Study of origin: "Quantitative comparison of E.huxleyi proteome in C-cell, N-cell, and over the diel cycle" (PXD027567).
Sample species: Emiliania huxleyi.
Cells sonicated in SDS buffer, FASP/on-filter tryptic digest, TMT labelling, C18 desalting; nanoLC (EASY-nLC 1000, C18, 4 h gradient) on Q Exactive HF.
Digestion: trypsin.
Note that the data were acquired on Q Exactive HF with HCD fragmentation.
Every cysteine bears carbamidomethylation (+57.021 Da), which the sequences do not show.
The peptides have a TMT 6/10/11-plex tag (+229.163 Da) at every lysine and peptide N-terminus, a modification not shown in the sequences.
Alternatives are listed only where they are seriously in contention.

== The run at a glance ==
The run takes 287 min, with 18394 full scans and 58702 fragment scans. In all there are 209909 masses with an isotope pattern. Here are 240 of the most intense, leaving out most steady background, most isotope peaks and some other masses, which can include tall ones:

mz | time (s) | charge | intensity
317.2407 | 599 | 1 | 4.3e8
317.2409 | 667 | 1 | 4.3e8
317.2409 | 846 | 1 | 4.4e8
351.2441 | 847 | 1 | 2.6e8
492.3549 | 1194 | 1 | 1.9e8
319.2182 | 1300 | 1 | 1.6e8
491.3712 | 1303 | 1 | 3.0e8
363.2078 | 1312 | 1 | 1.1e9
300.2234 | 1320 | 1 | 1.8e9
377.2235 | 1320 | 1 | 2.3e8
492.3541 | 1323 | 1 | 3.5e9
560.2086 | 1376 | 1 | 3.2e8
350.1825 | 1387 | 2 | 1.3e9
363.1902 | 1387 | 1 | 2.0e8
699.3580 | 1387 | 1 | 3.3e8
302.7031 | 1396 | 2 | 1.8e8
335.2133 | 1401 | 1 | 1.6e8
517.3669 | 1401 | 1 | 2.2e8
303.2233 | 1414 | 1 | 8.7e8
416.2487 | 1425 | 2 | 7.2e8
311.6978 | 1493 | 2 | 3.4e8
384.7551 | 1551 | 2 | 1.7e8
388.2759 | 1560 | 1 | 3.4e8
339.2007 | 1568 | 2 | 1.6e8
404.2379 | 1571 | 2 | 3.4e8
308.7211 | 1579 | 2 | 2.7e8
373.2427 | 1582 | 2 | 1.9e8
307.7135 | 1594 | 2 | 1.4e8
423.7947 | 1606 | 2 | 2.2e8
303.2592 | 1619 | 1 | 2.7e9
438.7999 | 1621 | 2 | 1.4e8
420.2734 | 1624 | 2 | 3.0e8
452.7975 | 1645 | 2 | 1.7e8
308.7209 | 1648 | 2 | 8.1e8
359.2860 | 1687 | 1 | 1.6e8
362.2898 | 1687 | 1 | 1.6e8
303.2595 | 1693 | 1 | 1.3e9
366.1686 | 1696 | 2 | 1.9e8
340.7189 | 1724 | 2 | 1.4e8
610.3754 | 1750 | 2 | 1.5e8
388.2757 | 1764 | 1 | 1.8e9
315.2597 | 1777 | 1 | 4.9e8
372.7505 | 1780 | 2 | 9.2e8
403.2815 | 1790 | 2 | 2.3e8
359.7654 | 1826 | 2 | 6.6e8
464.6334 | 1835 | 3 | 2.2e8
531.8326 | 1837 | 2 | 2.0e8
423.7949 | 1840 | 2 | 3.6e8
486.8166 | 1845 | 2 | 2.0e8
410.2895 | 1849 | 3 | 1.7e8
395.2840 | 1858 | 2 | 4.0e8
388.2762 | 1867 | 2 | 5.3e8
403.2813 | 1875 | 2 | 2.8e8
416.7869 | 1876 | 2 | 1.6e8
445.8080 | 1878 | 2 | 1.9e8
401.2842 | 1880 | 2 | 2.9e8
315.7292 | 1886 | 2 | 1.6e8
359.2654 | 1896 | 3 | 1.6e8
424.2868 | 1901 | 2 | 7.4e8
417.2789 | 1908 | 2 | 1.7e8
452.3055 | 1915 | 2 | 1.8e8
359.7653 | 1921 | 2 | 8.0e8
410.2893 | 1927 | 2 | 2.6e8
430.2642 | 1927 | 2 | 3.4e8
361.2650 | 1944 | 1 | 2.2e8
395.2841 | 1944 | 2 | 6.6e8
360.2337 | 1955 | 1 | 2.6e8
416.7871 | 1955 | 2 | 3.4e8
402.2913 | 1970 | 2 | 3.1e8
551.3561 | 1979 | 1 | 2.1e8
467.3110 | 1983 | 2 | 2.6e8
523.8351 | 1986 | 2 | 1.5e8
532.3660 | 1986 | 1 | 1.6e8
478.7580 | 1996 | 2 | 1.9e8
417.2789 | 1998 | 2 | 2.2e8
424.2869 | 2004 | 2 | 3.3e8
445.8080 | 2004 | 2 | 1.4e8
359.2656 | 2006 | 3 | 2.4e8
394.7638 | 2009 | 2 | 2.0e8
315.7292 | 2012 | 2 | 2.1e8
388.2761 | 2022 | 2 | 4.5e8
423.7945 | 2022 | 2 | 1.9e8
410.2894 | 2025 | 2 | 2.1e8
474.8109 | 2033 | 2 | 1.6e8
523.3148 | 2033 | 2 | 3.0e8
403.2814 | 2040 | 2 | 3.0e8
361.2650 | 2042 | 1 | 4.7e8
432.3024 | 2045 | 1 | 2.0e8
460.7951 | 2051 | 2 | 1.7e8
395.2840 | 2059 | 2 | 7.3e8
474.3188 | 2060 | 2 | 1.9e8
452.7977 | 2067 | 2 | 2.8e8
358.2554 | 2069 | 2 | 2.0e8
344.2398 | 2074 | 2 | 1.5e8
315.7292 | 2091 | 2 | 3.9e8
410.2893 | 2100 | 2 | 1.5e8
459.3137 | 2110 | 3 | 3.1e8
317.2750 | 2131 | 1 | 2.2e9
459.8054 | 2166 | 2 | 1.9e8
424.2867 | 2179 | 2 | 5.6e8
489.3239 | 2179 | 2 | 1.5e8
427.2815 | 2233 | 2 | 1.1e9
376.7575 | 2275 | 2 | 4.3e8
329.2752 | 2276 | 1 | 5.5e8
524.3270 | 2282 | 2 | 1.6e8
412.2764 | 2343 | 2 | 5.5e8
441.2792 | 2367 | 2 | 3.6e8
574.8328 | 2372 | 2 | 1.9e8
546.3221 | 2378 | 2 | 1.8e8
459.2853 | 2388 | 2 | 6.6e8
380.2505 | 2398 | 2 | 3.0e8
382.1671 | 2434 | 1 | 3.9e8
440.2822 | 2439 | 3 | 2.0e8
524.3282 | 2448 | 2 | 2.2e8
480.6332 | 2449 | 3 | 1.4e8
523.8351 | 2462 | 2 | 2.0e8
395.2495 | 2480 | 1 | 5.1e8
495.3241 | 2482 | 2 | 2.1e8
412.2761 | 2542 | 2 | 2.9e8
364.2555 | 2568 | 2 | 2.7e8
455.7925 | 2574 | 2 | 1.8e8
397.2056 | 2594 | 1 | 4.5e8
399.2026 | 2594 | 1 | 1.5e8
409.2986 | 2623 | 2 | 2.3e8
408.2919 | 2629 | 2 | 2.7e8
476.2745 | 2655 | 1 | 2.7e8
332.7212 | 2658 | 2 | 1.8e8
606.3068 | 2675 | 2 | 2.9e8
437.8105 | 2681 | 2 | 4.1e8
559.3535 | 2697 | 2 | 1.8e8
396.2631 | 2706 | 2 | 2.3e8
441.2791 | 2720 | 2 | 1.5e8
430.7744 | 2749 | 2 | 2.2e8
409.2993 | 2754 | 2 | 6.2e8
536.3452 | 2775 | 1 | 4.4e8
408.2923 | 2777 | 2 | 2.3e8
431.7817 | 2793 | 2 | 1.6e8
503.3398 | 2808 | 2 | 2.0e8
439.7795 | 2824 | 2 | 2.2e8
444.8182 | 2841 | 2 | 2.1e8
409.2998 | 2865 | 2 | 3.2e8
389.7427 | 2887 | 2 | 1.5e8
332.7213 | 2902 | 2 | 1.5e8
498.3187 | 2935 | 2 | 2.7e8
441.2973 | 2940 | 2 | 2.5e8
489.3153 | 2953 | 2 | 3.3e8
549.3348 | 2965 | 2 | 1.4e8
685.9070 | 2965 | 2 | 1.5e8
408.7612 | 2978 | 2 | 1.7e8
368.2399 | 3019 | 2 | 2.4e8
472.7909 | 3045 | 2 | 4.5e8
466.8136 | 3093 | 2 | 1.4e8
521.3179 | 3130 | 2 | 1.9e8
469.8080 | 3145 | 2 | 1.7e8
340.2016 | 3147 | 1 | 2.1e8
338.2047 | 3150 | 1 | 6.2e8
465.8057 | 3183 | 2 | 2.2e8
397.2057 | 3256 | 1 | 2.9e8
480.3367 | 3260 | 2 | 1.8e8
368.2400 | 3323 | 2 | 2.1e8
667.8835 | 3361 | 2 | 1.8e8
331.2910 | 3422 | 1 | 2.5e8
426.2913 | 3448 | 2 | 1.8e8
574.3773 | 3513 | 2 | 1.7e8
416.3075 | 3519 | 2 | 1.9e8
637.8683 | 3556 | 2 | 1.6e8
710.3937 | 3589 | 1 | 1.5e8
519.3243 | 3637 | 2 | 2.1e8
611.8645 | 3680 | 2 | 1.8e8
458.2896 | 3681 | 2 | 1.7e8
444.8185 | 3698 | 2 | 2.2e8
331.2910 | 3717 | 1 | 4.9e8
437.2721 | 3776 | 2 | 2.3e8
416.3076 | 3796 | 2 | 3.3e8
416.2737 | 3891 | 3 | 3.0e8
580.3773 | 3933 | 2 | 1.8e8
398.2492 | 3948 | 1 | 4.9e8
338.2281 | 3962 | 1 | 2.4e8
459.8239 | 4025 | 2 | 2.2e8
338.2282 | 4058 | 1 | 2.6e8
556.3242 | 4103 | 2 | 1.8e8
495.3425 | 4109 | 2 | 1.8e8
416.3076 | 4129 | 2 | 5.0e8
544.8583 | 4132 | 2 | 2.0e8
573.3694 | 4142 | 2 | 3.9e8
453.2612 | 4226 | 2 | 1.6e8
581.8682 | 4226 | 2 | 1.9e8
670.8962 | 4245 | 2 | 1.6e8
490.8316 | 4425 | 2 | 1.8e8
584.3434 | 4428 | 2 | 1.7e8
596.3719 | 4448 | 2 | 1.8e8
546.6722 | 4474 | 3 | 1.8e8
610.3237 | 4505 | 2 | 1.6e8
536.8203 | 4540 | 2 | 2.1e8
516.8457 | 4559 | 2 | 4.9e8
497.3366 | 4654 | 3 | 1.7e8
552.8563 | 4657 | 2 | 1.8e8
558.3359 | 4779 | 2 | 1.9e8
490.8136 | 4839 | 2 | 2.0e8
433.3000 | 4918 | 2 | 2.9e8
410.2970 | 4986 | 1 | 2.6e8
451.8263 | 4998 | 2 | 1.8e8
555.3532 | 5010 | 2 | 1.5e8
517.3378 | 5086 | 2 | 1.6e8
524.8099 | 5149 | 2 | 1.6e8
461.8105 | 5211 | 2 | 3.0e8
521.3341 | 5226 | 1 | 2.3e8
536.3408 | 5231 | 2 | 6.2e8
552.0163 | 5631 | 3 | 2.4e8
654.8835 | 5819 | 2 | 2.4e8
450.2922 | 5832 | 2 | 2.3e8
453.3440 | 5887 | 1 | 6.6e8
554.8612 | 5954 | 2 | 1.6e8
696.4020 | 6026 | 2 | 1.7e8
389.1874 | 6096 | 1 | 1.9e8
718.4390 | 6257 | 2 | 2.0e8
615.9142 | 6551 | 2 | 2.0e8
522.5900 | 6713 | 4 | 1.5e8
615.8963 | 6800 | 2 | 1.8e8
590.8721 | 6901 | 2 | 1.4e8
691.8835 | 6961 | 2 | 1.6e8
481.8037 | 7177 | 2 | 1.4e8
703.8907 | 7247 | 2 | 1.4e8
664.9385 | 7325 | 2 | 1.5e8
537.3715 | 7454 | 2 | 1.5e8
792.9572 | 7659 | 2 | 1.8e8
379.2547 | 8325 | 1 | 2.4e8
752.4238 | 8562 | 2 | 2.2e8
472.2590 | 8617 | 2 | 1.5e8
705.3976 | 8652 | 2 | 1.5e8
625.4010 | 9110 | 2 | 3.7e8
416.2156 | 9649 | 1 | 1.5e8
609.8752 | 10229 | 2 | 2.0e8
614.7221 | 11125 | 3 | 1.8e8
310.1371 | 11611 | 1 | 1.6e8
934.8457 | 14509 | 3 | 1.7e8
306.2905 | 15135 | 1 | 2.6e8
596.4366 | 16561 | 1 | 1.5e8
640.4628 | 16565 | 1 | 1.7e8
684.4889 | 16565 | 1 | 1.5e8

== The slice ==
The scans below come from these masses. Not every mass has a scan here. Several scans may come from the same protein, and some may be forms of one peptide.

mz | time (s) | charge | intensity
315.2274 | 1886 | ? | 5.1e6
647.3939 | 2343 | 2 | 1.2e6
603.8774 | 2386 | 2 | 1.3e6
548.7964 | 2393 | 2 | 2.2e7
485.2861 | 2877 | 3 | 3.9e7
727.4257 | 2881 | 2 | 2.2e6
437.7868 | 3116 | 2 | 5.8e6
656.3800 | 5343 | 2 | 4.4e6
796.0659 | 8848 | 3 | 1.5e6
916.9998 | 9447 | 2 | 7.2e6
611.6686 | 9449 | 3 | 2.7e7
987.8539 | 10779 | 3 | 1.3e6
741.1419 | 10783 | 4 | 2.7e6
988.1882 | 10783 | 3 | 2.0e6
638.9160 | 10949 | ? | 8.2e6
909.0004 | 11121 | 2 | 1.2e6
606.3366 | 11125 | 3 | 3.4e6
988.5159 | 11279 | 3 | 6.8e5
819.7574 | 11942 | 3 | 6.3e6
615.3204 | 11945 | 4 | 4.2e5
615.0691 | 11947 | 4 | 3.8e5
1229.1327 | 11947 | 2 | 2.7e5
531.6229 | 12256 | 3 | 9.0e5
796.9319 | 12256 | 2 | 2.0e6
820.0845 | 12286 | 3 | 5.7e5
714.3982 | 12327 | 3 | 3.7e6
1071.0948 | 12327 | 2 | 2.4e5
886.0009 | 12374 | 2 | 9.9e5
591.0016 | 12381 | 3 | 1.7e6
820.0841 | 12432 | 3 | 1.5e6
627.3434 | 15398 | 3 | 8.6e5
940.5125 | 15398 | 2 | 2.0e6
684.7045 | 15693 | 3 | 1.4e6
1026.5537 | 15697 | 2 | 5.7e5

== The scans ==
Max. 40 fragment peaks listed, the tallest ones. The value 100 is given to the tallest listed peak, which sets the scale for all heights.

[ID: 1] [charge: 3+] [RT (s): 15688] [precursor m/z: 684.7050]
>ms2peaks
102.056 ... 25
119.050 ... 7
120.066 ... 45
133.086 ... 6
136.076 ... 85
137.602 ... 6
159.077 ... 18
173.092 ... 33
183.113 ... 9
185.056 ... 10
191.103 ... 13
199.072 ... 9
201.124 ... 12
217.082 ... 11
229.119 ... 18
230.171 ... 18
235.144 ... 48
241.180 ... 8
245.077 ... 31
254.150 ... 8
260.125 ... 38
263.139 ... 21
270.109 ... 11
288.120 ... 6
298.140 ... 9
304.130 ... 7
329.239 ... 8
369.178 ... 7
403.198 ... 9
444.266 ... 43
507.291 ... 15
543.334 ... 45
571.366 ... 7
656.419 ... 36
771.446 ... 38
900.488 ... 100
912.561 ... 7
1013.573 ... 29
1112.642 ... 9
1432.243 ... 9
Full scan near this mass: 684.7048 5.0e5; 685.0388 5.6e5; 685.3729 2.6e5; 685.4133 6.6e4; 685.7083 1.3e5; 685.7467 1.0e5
Ion assignments:
y1-H2O	102.056
y1	120.066
imm Y	136.076
internal-SA	159.077
y2-H2O	173.092
internal-IS-H2O	183.113
y2	191.103
internal-ES-H2O	199.072
internal-IS	201.124
internal-ES	217.082
internal-LD	229.119
whole tag	230.171
internal-VY-CO	235.144
internal-DE	245.077
y3-H2O	260.125
internal-VY	263.139
internal-ESA-H2O	270.109
internal-ESA	288.120
b1	329.239
b2	444.266
b3	543.334
b4	656.419
b5	771.446
b6	900.488
b7	1013.573
b8	1112.642
Peptide call: VDVLDELVYVESAISAT (99%)

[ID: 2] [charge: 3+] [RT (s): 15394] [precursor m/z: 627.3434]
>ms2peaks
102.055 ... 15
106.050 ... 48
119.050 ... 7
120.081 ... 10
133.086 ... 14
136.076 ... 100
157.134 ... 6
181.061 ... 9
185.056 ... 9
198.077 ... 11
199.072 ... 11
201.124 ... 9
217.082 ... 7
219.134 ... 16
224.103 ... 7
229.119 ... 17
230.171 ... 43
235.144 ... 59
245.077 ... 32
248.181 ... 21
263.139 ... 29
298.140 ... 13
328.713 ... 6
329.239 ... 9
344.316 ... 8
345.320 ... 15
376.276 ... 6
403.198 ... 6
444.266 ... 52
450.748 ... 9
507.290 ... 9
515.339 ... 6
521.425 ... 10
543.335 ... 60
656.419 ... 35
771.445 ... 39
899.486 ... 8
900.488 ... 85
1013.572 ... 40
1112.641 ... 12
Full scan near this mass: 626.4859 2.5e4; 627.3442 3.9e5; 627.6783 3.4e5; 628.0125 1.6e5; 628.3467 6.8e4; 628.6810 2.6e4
Relative to scan 1, this peptide measures about 172.08 Da lighter. The peaks in common include that scan's b1, b2, b3, b4, b5, b6, b7 and b8.
Ion assignments:
imm E	102.055
y1	106.050
imm Y	136.076
internal-ES-H2O	199.072
y2-H2O	201.124
internal-ES	217.082
y2	219.134
internal-LD	229.119
whole tag	230.171
internal-VY-CO	235.144
internal-DE	245.077
internal-VY	263.139
b1	329.239
b2	444.266
a3	515.339
b3	543.335
b4	656.419
b5	771.445
b6	900.488
b7	1013.572
b8	1112.641
Peptide call: VDVLDELVYVESAIS (99%)

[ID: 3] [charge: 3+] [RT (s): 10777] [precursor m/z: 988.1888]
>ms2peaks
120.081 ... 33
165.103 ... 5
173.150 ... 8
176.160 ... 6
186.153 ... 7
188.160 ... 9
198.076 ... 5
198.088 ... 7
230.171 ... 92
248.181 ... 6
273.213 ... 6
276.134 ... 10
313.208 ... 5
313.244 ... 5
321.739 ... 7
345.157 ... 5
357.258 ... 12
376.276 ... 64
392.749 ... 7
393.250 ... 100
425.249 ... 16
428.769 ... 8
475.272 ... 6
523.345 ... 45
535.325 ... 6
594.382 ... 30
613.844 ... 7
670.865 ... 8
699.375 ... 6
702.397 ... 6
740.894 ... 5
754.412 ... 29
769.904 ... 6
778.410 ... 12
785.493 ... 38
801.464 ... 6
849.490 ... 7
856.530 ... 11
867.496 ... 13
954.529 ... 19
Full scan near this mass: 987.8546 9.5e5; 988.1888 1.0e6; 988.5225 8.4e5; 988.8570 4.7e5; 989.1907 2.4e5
Ion assignments:
imm F	120.081
whole tag	230.171
internal-ICA	345.157
y1	376.276
b3++	425.249
y2	523.345
y3	594.382
y4	754.412
b3-CH4SO	785.493
b3	849.490
b4-CH4SO	856.530
y5	867.496
y6	954.529
Peptide call: M[Oxidation]KDAPGSENGTGLFQSICAFK as its M+1 isotope (90%)

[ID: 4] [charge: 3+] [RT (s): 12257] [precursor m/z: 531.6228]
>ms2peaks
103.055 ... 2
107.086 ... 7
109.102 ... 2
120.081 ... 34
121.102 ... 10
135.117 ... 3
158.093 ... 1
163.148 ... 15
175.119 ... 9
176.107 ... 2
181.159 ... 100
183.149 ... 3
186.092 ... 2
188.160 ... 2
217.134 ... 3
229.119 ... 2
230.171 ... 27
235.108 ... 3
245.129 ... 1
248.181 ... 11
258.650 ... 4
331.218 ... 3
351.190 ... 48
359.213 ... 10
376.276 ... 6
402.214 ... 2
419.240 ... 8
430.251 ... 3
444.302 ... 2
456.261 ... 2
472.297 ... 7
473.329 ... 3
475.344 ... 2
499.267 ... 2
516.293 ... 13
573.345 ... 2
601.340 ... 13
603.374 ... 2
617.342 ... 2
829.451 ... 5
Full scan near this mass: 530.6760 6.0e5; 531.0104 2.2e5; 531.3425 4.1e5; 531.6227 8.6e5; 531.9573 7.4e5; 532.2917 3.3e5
Ion assignments:
imm F	120.081
y1-NH3	158.093
y1	175.119
whole tag	230.171
y4++	258.650
a1	331.218
b1	359.213
y3-NH3	402.214
y3	419.240
a2	444.302
b2	472.297
y4-NH3	499.267
y4	516.293
a3	573.345
b3	601.340
y5	617.342
b5	829.451
Peptide call: ELEIDFTPPFR (99%)

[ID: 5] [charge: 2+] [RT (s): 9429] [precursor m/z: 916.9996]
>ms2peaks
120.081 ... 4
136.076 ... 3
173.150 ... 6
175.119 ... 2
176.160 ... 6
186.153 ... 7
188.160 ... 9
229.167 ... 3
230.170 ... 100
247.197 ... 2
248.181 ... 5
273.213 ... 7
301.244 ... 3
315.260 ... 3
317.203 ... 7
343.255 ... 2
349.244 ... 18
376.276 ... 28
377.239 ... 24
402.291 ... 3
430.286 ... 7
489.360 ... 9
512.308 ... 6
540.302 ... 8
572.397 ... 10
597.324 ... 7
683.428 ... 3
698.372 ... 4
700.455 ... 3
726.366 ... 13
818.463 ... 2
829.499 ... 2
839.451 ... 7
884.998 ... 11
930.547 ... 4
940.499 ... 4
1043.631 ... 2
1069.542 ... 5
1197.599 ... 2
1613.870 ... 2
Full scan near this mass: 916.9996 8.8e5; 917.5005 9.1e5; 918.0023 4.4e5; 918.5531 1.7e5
Ion assignments:
imm F	120.081
imm Y	136.076
whole tag	230.170
a1	349.244
y1	376.276
b1	377.239
y2	489.360
a2	512.308
b2	540.302
y3-CH4SO	572.397
b3	597.324
a4	698.372
y4-CH4SO	700.455
b4	726.366
y5-CH4SO	829.499
b5	839.451
parent-CH4SO++	884.998
y6-CH4SO	930.547
b6	940.499
y7-CH4SO	1043.631
b7	1069.542
b8	1197.599
Peptide call: FYGELTEQM[Oxidation]IK (99%)

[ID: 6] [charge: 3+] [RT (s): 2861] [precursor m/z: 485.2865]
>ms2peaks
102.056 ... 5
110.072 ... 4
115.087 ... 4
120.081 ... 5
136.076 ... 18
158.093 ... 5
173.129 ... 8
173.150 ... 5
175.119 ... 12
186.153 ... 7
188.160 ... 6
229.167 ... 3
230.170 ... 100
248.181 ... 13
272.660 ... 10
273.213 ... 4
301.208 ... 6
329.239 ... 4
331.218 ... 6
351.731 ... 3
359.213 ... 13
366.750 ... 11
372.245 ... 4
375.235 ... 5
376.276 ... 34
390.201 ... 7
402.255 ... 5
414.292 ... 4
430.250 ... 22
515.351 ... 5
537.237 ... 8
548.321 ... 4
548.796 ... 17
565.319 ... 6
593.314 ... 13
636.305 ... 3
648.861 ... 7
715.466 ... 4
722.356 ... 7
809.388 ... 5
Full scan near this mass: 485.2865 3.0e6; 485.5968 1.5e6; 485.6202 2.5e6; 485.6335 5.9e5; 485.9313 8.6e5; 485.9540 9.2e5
Ion assignments:
imm E	102.056
imm Y	136.076
whole tag	230.170
a1	331.218
b1	359.213
y4++	366.750
y1	376.276
a2	402.255
b2	430.250
y2-NH3	515.351
y7++	548.321
a3	565.319
b3	593.314
y4-NH3	715.466
b4	722.356
b5	809.388
Peptide call: EAYESLRK (99%)

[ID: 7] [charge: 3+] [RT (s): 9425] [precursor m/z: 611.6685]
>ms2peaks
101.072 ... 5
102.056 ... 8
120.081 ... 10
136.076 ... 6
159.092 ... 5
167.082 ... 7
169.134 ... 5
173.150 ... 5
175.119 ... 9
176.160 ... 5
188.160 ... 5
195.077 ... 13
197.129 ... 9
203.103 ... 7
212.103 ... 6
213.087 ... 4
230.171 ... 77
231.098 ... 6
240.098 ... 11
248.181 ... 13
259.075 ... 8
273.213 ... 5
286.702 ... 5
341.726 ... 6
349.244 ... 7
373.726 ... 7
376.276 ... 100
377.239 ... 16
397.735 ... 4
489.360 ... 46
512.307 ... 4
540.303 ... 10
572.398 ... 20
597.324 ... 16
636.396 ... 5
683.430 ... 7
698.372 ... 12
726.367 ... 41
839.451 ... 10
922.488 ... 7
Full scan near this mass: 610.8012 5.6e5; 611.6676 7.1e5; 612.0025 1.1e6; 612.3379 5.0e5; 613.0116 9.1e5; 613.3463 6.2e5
The same neutral mass as scan 5, in a different charge state and at about the same time. Recurring here: that scan's b1, b2, b3, b4, b5, y1 and y2.
Ion assignments:
imm Q	101.072
imm E	102.056
imm F	120.081
imm Y	136.076
internal-TE-CO	203.103
internal-TE-H2O	213.087
whole tag	230.171
internal-TE	231.098
a1	349.244
y1	376.276
b1	377.239
y2	489.360
a2	512.307
b2	540.303
y3-CH4SO	572.398
b3	597.324
y3	636.396
a4	698.372
b4	726.367
b5	839.451
b6-H2O	922.488
Peptide call: FYGELTEQM[Oxidation]IK (99%)

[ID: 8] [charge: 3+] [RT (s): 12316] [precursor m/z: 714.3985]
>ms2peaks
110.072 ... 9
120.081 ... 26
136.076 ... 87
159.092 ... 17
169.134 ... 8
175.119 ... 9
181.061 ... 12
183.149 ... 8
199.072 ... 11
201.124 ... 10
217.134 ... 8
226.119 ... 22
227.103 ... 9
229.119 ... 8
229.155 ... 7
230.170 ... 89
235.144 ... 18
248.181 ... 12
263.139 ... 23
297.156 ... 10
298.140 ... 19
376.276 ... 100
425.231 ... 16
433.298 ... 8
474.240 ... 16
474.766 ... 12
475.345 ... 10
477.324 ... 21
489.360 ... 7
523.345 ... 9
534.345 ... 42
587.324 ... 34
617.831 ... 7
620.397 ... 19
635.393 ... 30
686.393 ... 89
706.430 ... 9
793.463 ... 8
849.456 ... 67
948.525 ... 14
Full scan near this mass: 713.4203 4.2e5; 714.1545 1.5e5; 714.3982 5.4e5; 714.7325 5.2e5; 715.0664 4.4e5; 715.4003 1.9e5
Ion assignments:
imm Y	136.076
internal-IS	201.124
internal-VE	229.119
whole tag	230.170
internal-VY-CO	235.144
internal-VY	263.139
y1	376.276
b2	474.240
y2	477.324
y3	534.345
b3	587.324
y4	635.393
b4	686.393
y5	706.430
y6	793.463
b5	849.456
b6	948.525
Peptide call: DELVYVESAISATGTK (99%)

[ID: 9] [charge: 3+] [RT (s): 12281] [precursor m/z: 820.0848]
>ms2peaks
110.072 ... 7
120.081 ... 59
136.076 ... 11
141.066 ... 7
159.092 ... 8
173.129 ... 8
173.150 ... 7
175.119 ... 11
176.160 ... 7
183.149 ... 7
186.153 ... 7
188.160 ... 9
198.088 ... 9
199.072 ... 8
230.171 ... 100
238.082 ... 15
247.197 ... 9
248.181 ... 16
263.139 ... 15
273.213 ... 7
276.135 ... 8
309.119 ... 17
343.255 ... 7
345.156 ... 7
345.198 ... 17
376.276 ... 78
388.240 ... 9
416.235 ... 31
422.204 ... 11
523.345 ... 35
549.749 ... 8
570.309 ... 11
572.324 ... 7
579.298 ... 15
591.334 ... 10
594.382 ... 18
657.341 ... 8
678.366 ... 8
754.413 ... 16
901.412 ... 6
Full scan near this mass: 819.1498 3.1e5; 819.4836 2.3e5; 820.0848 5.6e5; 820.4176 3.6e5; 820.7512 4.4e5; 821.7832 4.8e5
Ion assignments:
imm F	120.081
whole tag	230.171
internal-FQ	276.135
b1	345.198
y1	376.276
a2	388.240
b2	416.235
y2	523.345
b4	570.309
y3	594.382
b5	657.341
y4	754.413
b7	901.412
Peptide call: DAPGSEN[Deamidated]GTGLFQSICAFK (95%)

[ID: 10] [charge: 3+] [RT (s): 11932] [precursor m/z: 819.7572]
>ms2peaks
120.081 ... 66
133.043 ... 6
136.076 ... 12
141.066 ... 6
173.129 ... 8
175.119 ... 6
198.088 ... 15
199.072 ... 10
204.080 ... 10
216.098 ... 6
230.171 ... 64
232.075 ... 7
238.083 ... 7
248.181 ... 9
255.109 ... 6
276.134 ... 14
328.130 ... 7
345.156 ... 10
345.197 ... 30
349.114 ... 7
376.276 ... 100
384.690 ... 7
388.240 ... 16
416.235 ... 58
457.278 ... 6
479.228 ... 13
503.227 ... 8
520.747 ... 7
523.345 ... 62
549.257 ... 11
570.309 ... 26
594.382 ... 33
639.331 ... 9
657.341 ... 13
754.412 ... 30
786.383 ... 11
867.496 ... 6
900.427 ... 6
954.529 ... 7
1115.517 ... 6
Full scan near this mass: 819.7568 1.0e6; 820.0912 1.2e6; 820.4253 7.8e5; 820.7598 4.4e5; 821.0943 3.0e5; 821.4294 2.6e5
Against scan 9, this peptide measures about 0.98 Da lighter. Shared peaks include that scan's b1, b2, b4, b5, y1, y2, y3 and y4. Shifted by that mass: that scan's b7 to 900.427.
Ion assignments:
imm F	120.081
imm C(cam)	133.043
internal-QS-H2O	198.088
internal-CA-CO	204.080
internal-QS	216.098
whole tag	230.171
internal-CA	232.075
internal-FQ	276.134
b1	345.197
y1	376.276
a2	388.240
b2	416.235
y2	523.345
b4	570.309
y3	594.382
b5-H2O	639.331
b5	657.341
y4	754.412
b6	786.383
y5	867.496
b7	900.427
y6	954.529
b10	1115.517
Peptide call: DAPGSENGTGLFQSICAFK (99%)

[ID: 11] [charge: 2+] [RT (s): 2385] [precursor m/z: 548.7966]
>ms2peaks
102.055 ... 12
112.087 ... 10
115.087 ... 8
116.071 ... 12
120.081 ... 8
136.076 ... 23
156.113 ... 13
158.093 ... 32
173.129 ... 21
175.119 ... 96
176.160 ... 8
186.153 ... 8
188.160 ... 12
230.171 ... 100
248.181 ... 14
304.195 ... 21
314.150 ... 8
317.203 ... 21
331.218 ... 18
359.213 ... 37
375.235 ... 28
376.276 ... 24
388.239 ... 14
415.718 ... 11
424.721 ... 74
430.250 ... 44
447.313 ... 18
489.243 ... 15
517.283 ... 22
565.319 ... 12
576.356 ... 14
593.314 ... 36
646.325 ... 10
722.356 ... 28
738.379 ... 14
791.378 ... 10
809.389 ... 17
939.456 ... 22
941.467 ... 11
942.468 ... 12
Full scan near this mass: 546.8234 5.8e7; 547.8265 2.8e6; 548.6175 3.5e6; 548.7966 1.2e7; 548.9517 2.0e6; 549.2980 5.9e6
Against scan 6, the neutral mass is about 357.26 Da lighter. Shared peaks include that scan's b1, b2, b3, b4 and b5.
Ion assignments:
imm E	102.055
imm R-NH3	112.087
imm Y	136.076
y1-NH3	158.093
y1	175.119
whole tag	230.171
a1	331.218
b1	359.213
y3	375.235
b2	430.250
a3	565.319
b3	593.314
b4	722.356
y6	738.379
b5-H2O	791.378
b5	809.389
Peptide call: EAYESLR (99%)

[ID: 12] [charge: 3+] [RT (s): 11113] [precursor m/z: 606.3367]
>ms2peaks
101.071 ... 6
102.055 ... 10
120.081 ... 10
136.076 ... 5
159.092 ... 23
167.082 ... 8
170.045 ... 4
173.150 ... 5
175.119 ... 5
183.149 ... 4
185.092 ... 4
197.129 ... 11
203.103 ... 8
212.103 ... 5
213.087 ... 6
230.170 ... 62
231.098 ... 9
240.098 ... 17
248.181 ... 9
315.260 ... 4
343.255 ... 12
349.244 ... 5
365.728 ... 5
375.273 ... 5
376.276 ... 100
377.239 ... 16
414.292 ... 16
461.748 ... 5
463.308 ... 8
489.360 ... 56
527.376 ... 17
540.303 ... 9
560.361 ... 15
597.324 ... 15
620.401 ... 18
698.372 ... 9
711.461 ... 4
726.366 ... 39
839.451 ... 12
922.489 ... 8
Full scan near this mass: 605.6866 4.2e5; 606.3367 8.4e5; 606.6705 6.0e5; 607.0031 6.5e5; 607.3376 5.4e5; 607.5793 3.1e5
Relative to scan 7, this peptide measures about 16.00 Da lighter. The peaks in common include that scan's b1, b2, b3, b4, b5, y1 and y2. Moved by the same mass: scan 7's y3 to 620.401.
Ion assignments:
imm Q	101.071
imm E	102.055
imm F	120.081
imm Y	136.076
internal-TE-CO	203.103
internal-TE-H2O	213.087
whole tag	230.170
internal-TE	231.098
a1	349.244
y1	376.276
b1	377.239
y2	489.360
b2	540.303
b3	597.324
y3	620.401
a4	698.372
b4	726.366
b5	839.451
b6-H2O	922.489
Peptide call: FYGELTEQMIK (99%)

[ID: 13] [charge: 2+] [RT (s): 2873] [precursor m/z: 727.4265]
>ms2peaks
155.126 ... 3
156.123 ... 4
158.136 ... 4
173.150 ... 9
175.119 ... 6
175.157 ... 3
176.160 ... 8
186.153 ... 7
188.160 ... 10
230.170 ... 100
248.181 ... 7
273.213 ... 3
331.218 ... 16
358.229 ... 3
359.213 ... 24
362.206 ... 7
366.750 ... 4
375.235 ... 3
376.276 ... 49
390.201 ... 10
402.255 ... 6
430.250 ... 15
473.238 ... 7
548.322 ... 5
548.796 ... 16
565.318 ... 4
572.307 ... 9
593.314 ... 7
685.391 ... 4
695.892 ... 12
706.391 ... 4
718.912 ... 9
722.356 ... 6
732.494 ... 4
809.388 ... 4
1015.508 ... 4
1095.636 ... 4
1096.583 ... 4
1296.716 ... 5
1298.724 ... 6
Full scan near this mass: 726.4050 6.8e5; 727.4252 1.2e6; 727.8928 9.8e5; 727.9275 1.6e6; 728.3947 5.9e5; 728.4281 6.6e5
Same neutral mass as scan 6, in a different charge state and at about the same time. The peaks in common include that scan's b1, b2, b3, b4, b5, y1, y4++ and y7++.
Ion assignments:
whole tag	230.170
a1	331.218
b1	359.213
y4++	366.750
y1	376.276
a2	402.255
b2	430.250
y7++	548.322
a3	565.318
b3	593.314
parent-NH3++	718.912
b4	722.356
y4	732.494
b5	809.388
y7	1095.636
Peptide call: EAYESLRK (99%)

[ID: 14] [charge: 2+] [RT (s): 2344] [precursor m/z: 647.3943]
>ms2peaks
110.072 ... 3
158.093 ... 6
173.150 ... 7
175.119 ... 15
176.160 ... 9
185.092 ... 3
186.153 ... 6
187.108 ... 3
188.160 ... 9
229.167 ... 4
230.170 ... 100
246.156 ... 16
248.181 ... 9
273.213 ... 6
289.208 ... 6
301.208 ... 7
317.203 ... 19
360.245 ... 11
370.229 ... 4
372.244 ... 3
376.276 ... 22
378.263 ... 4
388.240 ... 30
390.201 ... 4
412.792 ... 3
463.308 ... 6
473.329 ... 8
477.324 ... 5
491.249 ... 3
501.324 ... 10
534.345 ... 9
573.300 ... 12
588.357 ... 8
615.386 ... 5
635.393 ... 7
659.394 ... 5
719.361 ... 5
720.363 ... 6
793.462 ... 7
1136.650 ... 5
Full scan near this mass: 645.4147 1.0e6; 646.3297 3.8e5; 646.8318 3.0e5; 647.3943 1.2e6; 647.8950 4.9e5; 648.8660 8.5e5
Compared with scan 8, the neutral mass is about 847.40 Da lighter. Recurring here: scan 8's y1, y2, y3, y4 and y6.
Ion assignments:
whole tag	230.170
a1	289.208
b1	317.203
a2	360.245
b2-H2O	370.229
y1	376.276
b2	388.240
a3	473.329
y2	477.324
b3	501.324
y3	534.345
b4	588.357
y4	635.393
b5	659.394
y6	793.462
Peptide call: SAISATGTK (99%)

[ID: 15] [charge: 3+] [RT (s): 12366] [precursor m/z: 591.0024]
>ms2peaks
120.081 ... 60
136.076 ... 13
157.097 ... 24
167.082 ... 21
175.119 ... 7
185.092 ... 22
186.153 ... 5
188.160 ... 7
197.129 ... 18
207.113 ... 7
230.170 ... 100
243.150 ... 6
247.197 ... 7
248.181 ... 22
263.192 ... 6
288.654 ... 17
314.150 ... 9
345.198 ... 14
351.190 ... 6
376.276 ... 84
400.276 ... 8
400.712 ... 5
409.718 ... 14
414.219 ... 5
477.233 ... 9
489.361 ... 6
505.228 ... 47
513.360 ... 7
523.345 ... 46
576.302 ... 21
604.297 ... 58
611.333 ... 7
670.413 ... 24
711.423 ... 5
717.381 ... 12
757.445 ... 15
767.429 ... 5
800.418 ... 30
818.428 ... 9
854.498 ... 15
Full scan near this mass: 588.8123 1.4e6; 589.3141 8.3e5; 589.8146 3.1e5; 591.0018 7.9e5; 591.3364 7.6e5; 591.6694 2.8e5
Ion assignments:
imm F	120.081
internal-PS-CO	157.097
internal-PS-H2O	167.082
internal-PS	185.092
internal-VP	197.129
whole tag	230.170
b1	345.198
y1	376.276
a2	477.233
b2	505.228
y2	523.345
a3	576.302
b3	604.297
y3	670.413
b4	717.381
y4	757.445
b5-H2O	800.418
b5	818.428
y5	854.498
Peptide call: DCVITVPSFFK (99%)

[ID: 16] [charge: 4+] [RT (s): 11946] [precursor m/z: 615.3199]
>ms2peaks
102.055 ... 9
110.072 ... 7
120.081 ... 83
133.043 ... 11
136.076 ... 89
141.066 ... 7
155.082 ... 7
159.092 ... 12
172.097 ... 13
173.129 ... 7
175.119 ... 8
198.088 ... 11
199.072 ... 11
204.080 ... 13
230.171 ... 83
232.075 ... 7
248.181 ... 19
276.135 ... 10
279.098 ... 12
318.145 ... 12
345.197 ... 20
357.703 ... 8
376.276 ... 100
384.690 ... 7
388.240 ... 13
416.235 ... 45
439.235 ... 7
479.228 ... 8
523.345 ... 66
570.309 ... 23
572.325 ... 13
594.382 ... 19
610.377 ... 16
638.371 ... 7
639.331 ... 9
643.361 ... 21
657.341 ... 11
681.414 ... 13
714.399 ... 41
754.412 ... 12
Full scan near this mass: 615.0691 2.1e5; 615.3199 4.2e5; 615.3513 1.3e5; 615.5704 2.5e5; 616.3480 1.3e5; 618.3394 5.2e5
Ion assignments:
imm E	102.055
imm F	120.081
imm C(cam)	133.043
internal-PG	155.082
internal-CA-CO	204.080
whole tag	230.171
internal-CA	232.075
internal-FQ	276.135
b1	345.197
y1	376.276
a2	388.240
b2	416.235
y2	523.345
b4	570.309
y3	594.382
b5-H2O	639.331
b5	657.341
y4	754.412
Peptide call: DAPGSENGTGLFQSICAFK as its M+1 isotope (90%)

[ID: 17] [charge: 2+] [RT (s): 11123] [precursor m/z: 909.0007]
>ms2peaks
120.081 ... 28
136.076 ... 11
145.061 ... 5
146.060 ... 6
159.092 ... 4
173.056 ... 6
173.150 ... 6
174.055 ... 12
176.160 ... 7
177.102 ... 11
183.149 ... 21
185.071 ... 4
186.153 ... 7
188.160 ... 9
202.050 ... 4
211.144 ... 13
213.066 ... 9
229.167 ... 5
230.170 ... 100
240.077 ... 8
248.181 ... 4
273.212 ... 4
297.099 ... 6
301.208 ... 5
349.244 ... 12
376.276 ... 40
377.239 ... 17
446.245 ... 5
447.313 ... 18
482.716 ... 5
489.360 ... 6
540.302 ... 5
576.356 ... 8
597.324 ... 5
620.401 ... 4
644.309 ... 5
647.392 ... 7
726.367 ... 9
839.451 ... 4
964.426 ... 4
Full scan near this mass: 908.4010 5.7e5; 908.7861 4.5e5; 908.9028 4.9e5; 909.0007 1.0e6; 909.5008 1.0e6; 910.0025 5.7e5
Same neutral mass as scan 12, in a different charge state and at about the same time. Recurring here: that scan's b1, b2, b3, b4, b5, y1, y2 and y3.
Ion assignments:
imm F	120.081
imm Y	136.076
whole tag	230.170
a1	349.244
y1	376.276
b1	377.239
y2	489.360
b2	540.302
b3	597.324
y3	620.401
b4	726.367
b5	839.451
Peptide call: FYGELTEQMIK (99%)

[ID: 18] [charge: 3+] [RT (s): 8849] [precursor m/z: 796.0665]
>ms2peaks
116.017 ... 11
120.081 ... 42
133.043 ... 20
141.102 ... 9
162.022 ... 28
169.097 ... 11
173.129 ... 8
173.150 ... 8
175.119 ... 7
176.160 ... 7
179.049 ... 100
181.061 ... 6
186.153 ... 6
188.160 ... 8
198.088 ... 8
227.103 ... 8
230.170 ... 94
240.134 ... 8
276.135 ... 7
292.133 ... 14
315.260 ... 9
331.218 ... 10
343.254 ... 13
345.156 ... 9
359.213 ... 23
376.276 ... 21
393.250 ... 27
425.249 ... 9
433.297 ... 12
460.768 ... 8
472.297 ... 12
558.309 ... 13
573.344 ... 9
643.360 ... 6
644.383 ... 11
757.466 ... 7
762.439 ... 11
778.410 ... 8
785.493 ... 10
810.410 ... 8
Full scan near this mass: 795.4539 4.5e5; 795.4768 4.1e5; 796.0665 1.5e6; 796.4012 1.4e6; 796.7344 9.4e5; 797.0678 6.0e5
Ion assignments:
imm F	120.081
imm C(cam)	133.043
y1	179.049
whole tag	230.170
y2	292.133
b3++	425.249
b4++	460.768
b3-CH4SO	785.493
b12++	810.410
Peptide call: M[Oxidation]KDAPGSENGTGLFQSIC (85%)

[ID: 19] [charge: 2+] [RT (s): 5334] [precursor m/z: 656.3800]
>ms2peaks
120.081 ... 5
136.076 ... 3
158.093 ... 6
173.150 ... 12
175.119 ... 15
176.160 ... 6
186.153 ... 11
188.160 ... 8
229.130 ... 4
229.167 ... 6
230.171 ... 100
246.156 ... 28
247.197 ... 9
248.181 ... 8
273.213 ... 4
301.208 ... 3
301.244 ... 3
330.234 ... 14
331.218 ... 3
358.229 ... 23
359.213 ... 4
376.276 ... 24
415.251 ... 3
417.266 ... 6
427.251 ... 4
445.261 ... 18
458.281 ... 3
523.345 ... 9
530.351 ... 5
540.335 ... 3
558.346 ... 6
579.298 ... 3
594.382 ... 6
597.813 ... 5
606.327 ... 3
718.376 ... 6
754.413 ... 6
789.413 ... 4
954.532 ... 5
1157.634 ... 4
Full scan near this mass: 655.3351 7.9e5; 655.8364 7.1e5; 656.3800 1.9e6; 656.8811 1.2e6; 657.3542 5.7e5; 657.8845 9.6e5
Against scan 10, this peptide measures about 1145.50 Da lighter. Recurring here: that scan's y1, y2, y3, y4 and y6.
Ion assignments:
imm F	120.081
whole tag	230.171
a1	330.234
b1	358.229
y1	376.276
a2	417.266
b2-H2O	427.251
b2	445.261
y2	523.345
a3	530.351
b3-H2O	540.335
b3	558.346
y3	594.382
b4	718.376
y4	754.413
b5	789.413
y6	954.532
Peptide call: QSICAFK (99%)

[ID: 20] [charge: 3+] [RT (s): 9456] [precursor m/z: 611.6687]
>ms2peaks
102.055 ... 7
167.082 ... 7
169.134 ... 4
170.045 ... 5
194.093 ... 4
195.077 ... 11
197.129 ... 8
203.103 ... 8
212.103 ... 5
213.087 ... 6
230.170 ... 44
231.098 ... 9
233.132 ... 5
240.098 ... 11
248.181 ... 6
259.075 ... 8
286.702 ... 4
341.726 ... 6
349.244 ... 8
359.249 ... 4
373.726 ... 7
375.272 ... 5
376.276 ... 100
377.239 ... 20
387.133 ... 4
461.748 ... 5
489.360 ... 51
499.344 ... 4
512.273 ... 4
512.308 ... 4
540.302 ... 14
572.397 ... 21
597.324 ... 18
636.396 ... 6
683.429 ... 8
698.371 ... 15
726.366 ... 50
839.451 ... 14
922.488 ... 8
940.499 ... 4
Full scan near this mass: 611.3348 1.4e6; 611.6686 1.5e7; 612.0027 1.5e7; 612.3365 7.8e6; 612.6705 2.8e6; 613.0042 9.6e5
The same neutral mass as scan 5, in a different charge state and at about the same time. Recurring here: that scan's b1, b2, b3, b4, b5, b6, y1 and y2.
Ion assignments:
imm E	102.055
internal-TE-CO	203.103
internal-TE-H2O	213.087
whole tag	230.170
internal-TE	231.098
a1	349.244
y1-NH3	359.249
y1	376.276
b1	377.239
y2	489.360
a2	512.308
b2	540.302
y3-CH4SO	572.397
b3	597.324
y3	636.396
a4	698.371
b4	726.366
b5	839.451
b6-H2O	922.488
b6	940.499
Peptide call: FYGELTEQM[Oxidation]IK (99%)

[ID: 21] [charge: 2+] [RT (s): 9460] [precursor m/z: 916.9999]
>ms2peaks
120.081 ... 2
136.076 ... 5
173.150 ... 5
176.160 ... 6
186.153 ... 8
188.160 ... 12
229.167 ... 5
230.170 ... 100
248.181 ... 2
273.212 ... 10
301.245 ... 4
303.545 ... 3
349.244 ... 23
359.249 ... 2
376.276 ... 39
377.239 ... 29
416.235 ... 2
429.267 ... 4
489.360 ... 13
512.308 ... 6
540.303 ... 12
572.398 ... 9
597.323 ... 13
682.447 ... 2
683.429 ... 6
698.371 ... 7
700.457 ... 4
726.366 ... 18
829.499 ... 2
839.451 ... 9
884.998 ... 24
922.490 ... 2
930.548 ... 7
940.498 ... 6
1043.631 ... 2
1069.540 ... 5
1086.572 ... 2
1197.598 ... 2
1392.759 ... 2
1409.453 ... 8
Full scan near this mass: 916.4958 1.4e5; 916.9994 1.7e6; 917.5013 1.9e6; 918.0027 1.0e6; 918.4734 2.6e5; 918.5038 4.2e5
The same precursor as scan 5. Recurring here: scan 5's b3, b4, b5, b6, b7, b8, y1 and y2.
Ion assignments:
imm F	120.081
imm Y	136.076
whole tag	230.170
a1	349.244
y1-NH3	359.249
y1	376.276
b1	377.239
y2	489.360
a2	512.308
b2	540.303
y3-CH4SO	572.398
b3	597.323
a4	698.371
y4-CH4SO	700.457
b4	726.366
y5-CH4SO	829.499
b5	839.451
parent-CH4SO++	884.998
b6-H2O	922.490
y6-CH4SO	930.548
b6	940.498
y7-CH4SO	1043.631
b7	1069.540
b8	1197.598
y10-CH4SO	1392.759
Peptide call: FYGELTEQM[Oxidation]IK (99%)

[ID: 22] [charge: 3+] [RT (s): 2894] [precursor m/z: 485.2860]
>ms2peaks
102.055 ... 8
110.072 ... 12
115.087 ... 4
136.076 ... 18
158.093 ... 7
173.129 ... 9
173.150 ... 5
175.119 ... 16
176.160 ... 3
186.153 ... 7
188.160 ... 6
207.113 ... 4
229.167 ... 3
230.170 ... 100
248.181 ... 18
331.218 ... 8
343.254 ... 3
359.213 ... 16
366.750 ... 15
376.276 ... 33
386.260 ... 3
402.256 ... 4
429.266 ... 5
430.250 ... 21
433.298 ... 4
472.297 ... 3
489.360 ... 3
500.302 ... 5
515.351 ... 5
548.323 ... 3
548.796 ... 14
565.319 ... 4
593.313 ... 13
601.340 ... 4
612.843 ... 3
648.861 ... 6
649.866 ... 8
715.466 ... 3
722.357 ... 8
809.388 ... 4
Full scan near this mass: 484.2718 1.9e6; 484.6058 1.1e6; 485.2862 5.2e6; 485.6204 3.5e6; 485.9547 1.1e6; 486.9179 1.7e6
Same precursor as scan 6. The peaks in common include that scan's b1, b2, b3, b4, b5, y1, y4++ and y7++.
Ion assignments:
imm E	102.055
imm Y	136.076
whole tag	230.170
a1	331.218
b1	359.213
y4++	366.750
y1	376.276
a2	402.256
b2	430.250
y2-NH3	515.351
y7++	548.323
a3	565.319
b3	593.313
y4-NH3	715.466
b4	722.357
b5	809.388
Peptide call: EAYESLRK (99%)

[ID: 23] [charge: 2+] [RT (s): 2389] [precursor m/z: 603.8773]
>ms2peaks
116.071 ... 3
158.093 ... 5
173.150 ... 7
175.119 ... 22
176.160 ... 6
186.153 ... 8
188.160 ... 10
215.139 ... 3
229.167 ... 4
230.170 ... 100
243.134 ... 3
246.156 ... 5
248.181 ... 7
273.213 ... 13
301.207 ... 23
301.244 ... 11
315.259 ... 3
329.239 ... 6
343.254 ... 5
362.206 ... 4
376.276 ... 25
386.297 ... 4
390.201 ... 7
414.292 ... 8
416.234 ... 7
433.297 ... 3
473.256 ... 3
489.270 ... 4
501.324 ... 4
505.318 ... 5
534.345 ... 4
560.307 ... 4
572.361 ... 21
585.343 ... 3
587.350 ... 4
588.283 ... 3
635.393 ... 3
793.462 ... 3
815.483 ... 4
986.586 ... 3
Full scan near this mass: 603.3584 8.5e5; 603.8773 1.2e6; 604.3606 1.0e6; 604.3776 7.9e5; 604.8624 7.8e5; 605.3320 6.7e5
Relative to scan 14, this peptide measures about 87.03 Da lighter. Recurring here: that scan's y1, y3, y4 and y6. Shifted by that mass: scan 14's b2 to 301.207 (b1 here), b3 to 414.292 (b2 here), b4 to 501.324 (b3 here), b5 to 572.361 (b4 here).
Ion assignments:
whole tag	230.170
a1	273.213
b1	301.207
y1	376.276
a2	386.297
b2	414.292
b3	501.324
y3	534.345
b4	572.361
y4	635.393
y6	793.462
Peptide call: AISATGTK (99%)

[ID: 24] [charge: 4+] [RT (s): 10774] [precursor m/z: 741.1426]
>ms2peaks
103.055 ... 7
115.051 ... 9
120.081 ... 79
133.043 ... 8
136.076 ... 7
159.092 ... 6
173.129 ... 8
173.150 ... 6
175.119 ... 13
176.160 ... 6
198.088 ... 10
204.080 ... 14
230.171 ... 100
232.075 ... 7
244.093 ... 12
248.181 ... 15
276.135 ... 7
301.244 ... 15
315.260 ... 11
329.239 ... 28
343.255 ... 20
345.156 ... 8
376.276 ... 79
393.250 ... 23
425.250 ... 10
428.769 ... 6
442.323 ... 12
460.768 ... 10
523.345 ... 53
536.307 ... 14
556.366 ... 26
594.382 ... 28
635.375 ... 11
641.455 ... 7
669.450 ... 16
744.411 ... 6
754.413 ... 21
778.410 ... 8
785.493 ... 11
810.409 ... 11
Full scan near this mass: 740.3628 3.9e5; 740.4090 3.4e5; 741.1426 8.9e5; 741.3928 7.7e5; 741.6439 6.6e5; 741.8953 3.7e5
Compared with scan 18, the neutral mass is about 575.36 Da heavier. The peaks in common include that scan's b3++, b4++ and b12++. Moved by the same mass: scan 18's y1 to 754.413 (y4 here).
Ion assignments:
imm F	120.081
imm C(cam)	133.043
whole tag	230.171
y1	376.276
b3++	425.250
b4++	460.768
y2	523.345
y3	594.382
y4	754.413
b3-CH4SO	785.493
b12++	810.409
Peptide call: M[Oxidation]KDAPGSENGTGLFQSICAFK (90%)

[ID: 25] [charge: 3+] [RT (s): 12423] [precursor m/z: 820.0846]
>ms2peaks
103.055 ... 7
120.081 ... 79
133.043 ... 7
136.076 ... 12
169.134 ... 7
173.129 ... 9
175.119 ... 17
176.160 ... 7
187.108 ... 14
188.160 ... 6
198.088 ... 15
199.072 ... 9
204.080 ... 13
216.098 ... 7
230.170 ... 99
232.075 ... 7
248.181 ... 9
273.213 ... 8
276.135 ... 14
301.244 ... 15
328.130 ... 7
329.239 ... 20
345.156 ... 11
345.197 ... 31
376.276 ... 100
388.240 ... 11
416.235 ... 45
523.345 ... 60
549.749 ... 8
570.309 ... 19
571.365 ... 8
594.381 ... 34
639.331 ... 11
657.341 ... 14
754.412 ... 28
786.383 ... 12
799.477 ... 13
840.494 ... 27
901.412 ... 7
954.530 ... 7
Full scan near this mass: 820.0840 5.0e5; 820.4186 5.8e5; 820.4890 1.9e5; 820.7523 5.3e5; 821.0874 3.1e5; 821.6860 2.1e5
The same precursor as scan 9, but 2 min later. The peaks in common include that scan's b2, b4, b5, b7, y1, y2, y3 and y4.
Ion assignments:
imm F	120.081
imm C(cam)	133.043
internal-QS-H2O	198.088
internal-CA-CO	204.080
internal-QS	216.098
whole tag	230.170
internal-CA	232.075
internal-FQ	276.135
b1	345.197
y1	376.276
a2	388.240
b2	416.235
y2	523.345
b4	570.309
y3	594.381
b5-H2O	639.331
b5	657.341
y4	754.412
b6	786.383
b7	901.412
y6	954.530
Peptide call: DAPGSEN[Deamidated]GTGLFQSICAFK (98%)

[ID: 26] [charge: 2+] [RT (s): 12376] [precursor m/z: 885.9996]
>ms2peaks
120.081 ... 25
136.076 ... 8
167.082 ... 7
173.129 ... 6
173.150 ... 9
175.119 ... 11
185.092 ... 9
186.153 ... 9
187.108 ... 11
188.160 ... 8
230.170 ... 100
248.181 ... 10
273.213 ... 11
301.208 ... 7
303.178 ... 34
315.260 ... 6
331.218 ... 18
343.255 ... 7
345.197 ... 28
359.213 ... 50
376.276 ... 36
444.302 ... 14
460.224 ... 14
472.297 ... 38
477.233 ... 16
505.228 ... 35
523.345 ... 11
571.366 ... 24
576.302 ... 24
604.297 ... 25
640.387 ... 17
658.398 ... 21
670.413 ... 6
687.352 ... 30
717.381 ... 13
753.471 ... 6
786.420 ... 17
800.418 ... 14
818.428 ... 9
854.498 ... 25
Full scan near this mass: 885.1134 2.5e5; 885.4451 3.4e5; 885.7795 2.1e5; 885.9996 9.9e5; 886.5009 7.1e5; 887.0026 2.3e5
Same neutral mass as scan 15, in a different charge state and at about the same time. Recurring here: that scan's b2, b3, b4, b5, y1, y2, y3 and y5.
Ion assignments:
imm F	120.081
whole tag	230.170
b1	345.197
y1	376.276
a2	477.233
b2	505.228
y2	523.345
a3	576.302
b3	604.297
y3	670.413
b4	717.381
b5-H2O	800.418
b5	818.428
y5	854.498
Peptide call: DCVITVPSFFK (99%)

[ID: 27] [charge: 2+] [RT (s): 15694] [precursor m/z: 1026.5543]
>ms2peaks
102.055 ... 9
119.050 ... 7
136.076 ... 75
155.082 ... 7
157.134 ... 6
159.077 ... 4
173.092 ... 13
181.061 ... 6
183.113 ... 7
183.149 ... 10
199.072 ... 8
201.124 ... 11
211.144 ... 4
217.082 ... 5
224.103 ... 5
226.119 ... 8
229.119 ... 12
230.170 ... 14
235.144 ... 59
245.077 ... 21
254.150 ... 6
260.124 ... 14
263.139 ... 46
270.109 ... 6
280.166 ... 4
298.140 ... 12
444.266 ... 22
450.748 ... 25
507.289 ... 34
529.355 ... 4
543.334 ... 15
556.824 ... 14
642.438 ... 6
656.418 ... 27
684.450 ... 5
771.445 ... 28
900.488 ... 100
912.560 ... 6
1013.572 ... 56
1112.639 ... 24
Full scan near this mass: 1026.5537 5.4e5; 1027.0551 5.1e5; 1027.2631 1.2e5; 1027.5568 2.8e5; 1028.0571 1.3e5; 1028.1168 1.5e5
The same neutral mass as scan 1, in a different charge state and at about the same time. The peaks in common include scan 1's b2, b3, b4, b5, b6, b7 and b8.
Ion assignments:
y1-H2O	102.055
imm Y	136.076
internal-SA	159.077
y2-H2O	173.092
internal-IS-H2O	183.113
internal-ES-H2O	199.072
internal-IS	201.124
internal-ES	217.082
internal-LD	229.119
whole tag	230.170
internal-VY-CO	235.144
internal-DE	245.077
y3-H2O	260.124
internal-VY	263.139
b2	444.266
b3	543.334
b4	656.418
b5	771.445
b6	900.488
b7	1013.572
b8	1112.639
Peptide call: VDVLDELVYVESAISAT (90%)

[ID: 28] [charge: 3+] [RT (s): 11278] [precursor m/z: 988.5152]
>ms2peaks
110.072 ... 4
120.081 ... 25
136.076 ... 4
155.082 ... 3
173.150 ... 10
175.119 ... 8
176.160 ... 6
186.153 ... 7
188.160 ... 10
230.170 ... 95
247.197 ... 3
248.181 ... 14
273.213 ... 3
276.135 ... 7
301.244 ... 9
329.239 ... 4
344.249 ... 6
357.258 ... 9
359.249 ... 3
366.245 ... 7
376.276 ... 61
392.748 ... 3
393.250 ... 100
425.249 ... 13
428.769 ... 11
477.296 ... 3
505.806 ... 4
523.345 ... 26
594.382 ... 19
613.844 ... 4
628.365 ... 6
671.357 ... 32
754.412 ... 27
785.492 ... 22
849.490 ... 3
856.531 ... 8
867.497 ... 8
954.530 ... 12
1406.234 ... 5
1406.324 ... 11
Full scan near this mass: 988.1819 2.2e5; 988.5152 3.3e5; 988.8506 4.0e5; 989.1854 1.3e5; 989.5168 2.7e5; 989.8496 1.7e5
Ion assignments:
imm F	120.081
whole tag	230.170
y1-NH3	359.249
y1	376.276
b3++	425.249
y2	523.345
y3	594.382
y4	754.412
b3-CH4SO	785.492
b3	849.490
b4-CH4SO	856.531
y5	867.497
y6	954.530
Peptide call: M[Oxidation]KDAPGSEN[Deamidated]GTGLFQSICAFK as its M+1 isotope (85%)

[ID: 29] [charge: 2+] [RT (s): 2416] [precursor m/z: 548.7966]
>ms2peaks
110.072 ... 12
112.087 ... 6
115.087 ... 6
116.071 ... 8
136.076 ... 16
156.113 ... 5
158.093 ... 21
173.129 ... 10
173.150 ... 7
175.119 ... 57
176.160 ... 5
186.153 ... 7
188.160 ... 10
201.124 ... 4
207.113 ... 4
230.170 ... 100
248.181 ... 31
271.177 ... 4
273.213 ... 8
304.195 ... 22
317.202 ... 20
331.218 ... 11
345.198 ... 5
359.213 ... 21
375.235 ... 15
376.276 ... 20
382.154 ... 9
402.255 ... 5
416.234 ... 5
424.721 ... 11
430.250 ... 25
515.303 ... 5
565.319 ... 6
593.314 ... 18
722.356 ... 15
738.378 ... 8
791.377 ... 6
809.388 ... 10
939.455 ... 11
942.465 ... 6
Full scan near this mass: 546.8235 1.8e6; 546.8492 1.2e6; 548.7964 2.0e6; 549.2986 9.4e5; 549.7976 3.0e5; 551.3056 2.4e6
Same precursor as scan 11. Recurring here: scan 11's b1, b2, b3, b4, b5, y1, y3 and y6.
Ion assignments:
imm R-NH3	112.087
imm Y	136.076
y1-NH3	158.093
internal-SL-CO	173.129
y1	175.119
internal-SL	201.124
whole tag	230.170
y2-NH3	271.177
a1	331.218
b1	359.213
y3	375.235
a2	402.255
b2	430.250
a3	565.319
b3	593.314
b4	722.356
y6	738.378
b5-H2O	791.377
b5	809.388
Peptide call: EAYESLR (99%)

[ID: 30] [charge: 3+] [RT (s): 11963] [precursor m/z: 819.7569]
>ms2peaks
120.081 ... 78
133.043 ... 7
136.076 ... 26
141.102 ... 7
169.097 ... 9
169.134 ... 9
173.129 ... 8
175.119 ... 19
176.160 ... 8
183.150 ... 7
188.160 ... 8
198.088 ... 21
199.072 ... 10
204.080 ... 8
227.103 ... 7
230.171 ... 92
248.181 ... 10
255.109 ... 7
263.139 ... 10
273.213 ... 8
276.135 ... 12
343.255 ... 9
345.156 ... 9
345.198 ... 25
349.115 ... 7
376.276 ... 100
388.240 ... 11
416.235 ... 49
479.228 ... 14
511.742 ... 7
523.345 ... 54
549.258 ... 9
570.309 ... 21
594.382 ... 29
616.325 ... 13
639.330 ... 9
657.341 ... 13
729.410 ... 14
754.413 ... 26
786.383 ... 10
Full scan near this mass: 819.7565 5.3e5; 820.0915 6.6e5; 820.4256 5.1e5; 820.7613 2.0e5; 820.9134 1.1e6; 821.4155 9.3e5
Same precursor as scan 10. Shared peaks include that scan's b2, b4, b5, b6, y1, y2, y3 and y4.
Ion assignments:
imm F	120.081
imm C(cam)	133.043
internal-AP-CO	141.102
internal-AP	169.097
whole tag	230.171
internal-FQ	276.135
b1	345.198
y1	376.276
a2	388.240
b2	416.235
y2	523.345
b4	570.309
y3	594.382
b5-H2O	639.330
b5	657.341
y4	754.413
b6	786.383
Peptide call: DAPGSENGTGLFQSICAFK (99%)

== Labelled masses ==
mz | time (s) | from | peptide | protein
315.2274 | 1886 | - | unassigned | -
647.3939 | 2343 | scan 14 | SAISATGTK | Phosphoribulokinase, chloroplastic (R1E1E6)
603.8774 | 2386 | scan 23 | AISATGTK | Phosphoribulokinase, chloroplastic (R1E1E6)
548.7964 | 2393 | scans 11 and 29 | EAYESLR | Phosphoribulokinase, chloroplastic (R1E1E6)
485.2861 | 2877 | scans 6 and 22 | EAYESLRK | Phosphoribulokinase, chloroplastic (R1E1E6)
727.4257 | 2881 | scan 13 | EAYESLRK | Phosphoribulokinase, chloroplastic (R1E1E6)
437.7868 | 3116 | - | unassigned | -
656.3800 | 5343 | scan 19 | QSICAFK | Phosphoribulokinase, chloroplastic (R1E1E6)
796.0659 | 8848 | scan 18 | M[Oxidation]KDAPGSENGTGLFQSIC | Phosphoribulokinase, chloroplastic (R1E1E6)
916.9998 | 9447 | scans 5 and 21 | FYGELTEQM[Oxidation]IK | Phosphoribulokinase, chloroplastic (R1E1E6)
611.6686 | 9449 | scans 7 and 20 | FYGELTEQM[Oxidation]IK | Phosphoribulokinase, chloroplastic (R1E1E6)
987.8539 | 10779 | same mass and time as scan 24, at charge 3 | M[Oxidation]KDAPGSENGTGLFQSICAFK | Phosphoribulokinase, chloroplastic (R1E1E6)
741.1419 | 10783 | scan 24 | M[Oxidation]KDAPGSENGTGLFQSICAFK | Phosphoribulokinase, chloroplastic (R1E1E6)
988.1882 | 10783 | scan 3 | M[Oxidation]KDAPGSENGTGLFQSICAFK as its M+1 isotope | Phosphoribulokinase, chloroplastic (R1E1E6)
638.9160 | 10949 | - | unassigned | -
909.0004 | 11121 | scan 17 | FYGELTEQMIK | Phosphoribulokinase, chloroplastic (R1E1E6)
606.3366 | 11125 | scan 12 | FYGELTEQMIK | Phosphoribulokinase, chloroplastic (R1E1E6)
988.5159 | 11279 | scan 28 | M[Oxidation]KDAPGSEN[Deamidated]GTGLFQSICAFK as its M+1 isotope | Phosphoribulokinase, chloroplastic (R1E1E6)
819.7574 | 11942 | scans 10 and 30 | DAPGSENGTGLFQSICAFK | Phosphoribulokinase, chloroplastic (R1E1E6)
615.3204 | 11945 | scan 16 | DAPGSENGTGLFQSICAFK as its M+1 isotope | Phosphoribulokinase, chloroplastic (R1E1E6)
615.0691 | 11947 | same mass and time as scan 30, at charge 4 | DAPGSENGTGLFQSICAFK | Phosphoribulokinase, chloroplastic (R1E1E6)
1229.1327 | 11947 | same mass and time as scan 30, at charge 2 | DAPGSENGTGLFQSICAFK | Phosphoribulokinase, chloroplastic (R1E1E6)
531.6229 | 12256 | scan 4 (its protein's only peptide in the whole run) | ELEIDFTPPFR | lysine--tRNA ligase (A0A7S3S752) (rests on one peptide)
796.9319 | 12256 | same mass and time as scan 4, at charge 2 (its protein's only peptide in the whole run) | ELEIDFTPPFR | lysine--tRNA ligase (A0A7S3S752) (rests on one peptide)
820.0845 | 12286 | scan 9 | DAPGSEN[Deamidated]GTGLFQSICAFK | Phosphoribulokinase, chloroplastic (R1E1E6)
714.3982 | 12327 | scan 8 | DELVYVESAISATGTK | Phosphoribulokinase, chloroplastic (R1E1E6)
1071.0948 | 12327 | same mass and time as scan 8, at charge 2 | DELVYVESAISATGTK | Phosphoribulokinase, chloroplastic (R1E1E6)
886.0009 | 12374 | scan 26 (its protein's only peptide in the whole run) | DCVITVPSFFK | Uncharacterized protein (A0A7S3SHF0) (rests on one peptide)
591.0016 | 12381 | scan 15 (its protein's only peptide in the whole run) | DCVITVPSFFK | Uncharacterized protein (A0A7S3SHF0) (rests on one peptide)
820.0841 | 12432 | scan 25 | DAPGSEN[Deamidated]GTGLFQSICAFK | Phosphoribulokinase, chloroplastic (R1E1E6)
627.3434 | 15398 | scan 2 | VDVLDELVYVESAIS | Phosphoribulokinase, chloroplastic (R1E1E6)
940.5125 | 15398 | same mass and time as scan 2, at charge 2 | VDVLDELVYVESAIS | Phosphoribulokinase, chloroplastic (R1E1E6)
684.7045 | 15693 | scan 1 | VDVLDELVYVESAISAT | Phosphoribulokinase, chloroplastic (R1E1E6)
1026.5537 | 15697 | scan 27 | VDVLDELVYVESAISAT | Phosphoribulokinase, chloroplastic (R1E1E6)

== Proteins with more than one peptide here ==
- Scans 1, 2, 3, 5, 6, 7, 8, 9, 10, 11, 12, 13, 14, 16, 17, 18, 19, 20, 21, 22, 23, 24, 25, 27, 28, 29 and 30: 12 peptides of Phosphoribulokinase, chloroplastic (EMIHUDRAFT_432636, R1E1E6). These scans cover residues 312-363 and 366-373 of its 373 residues.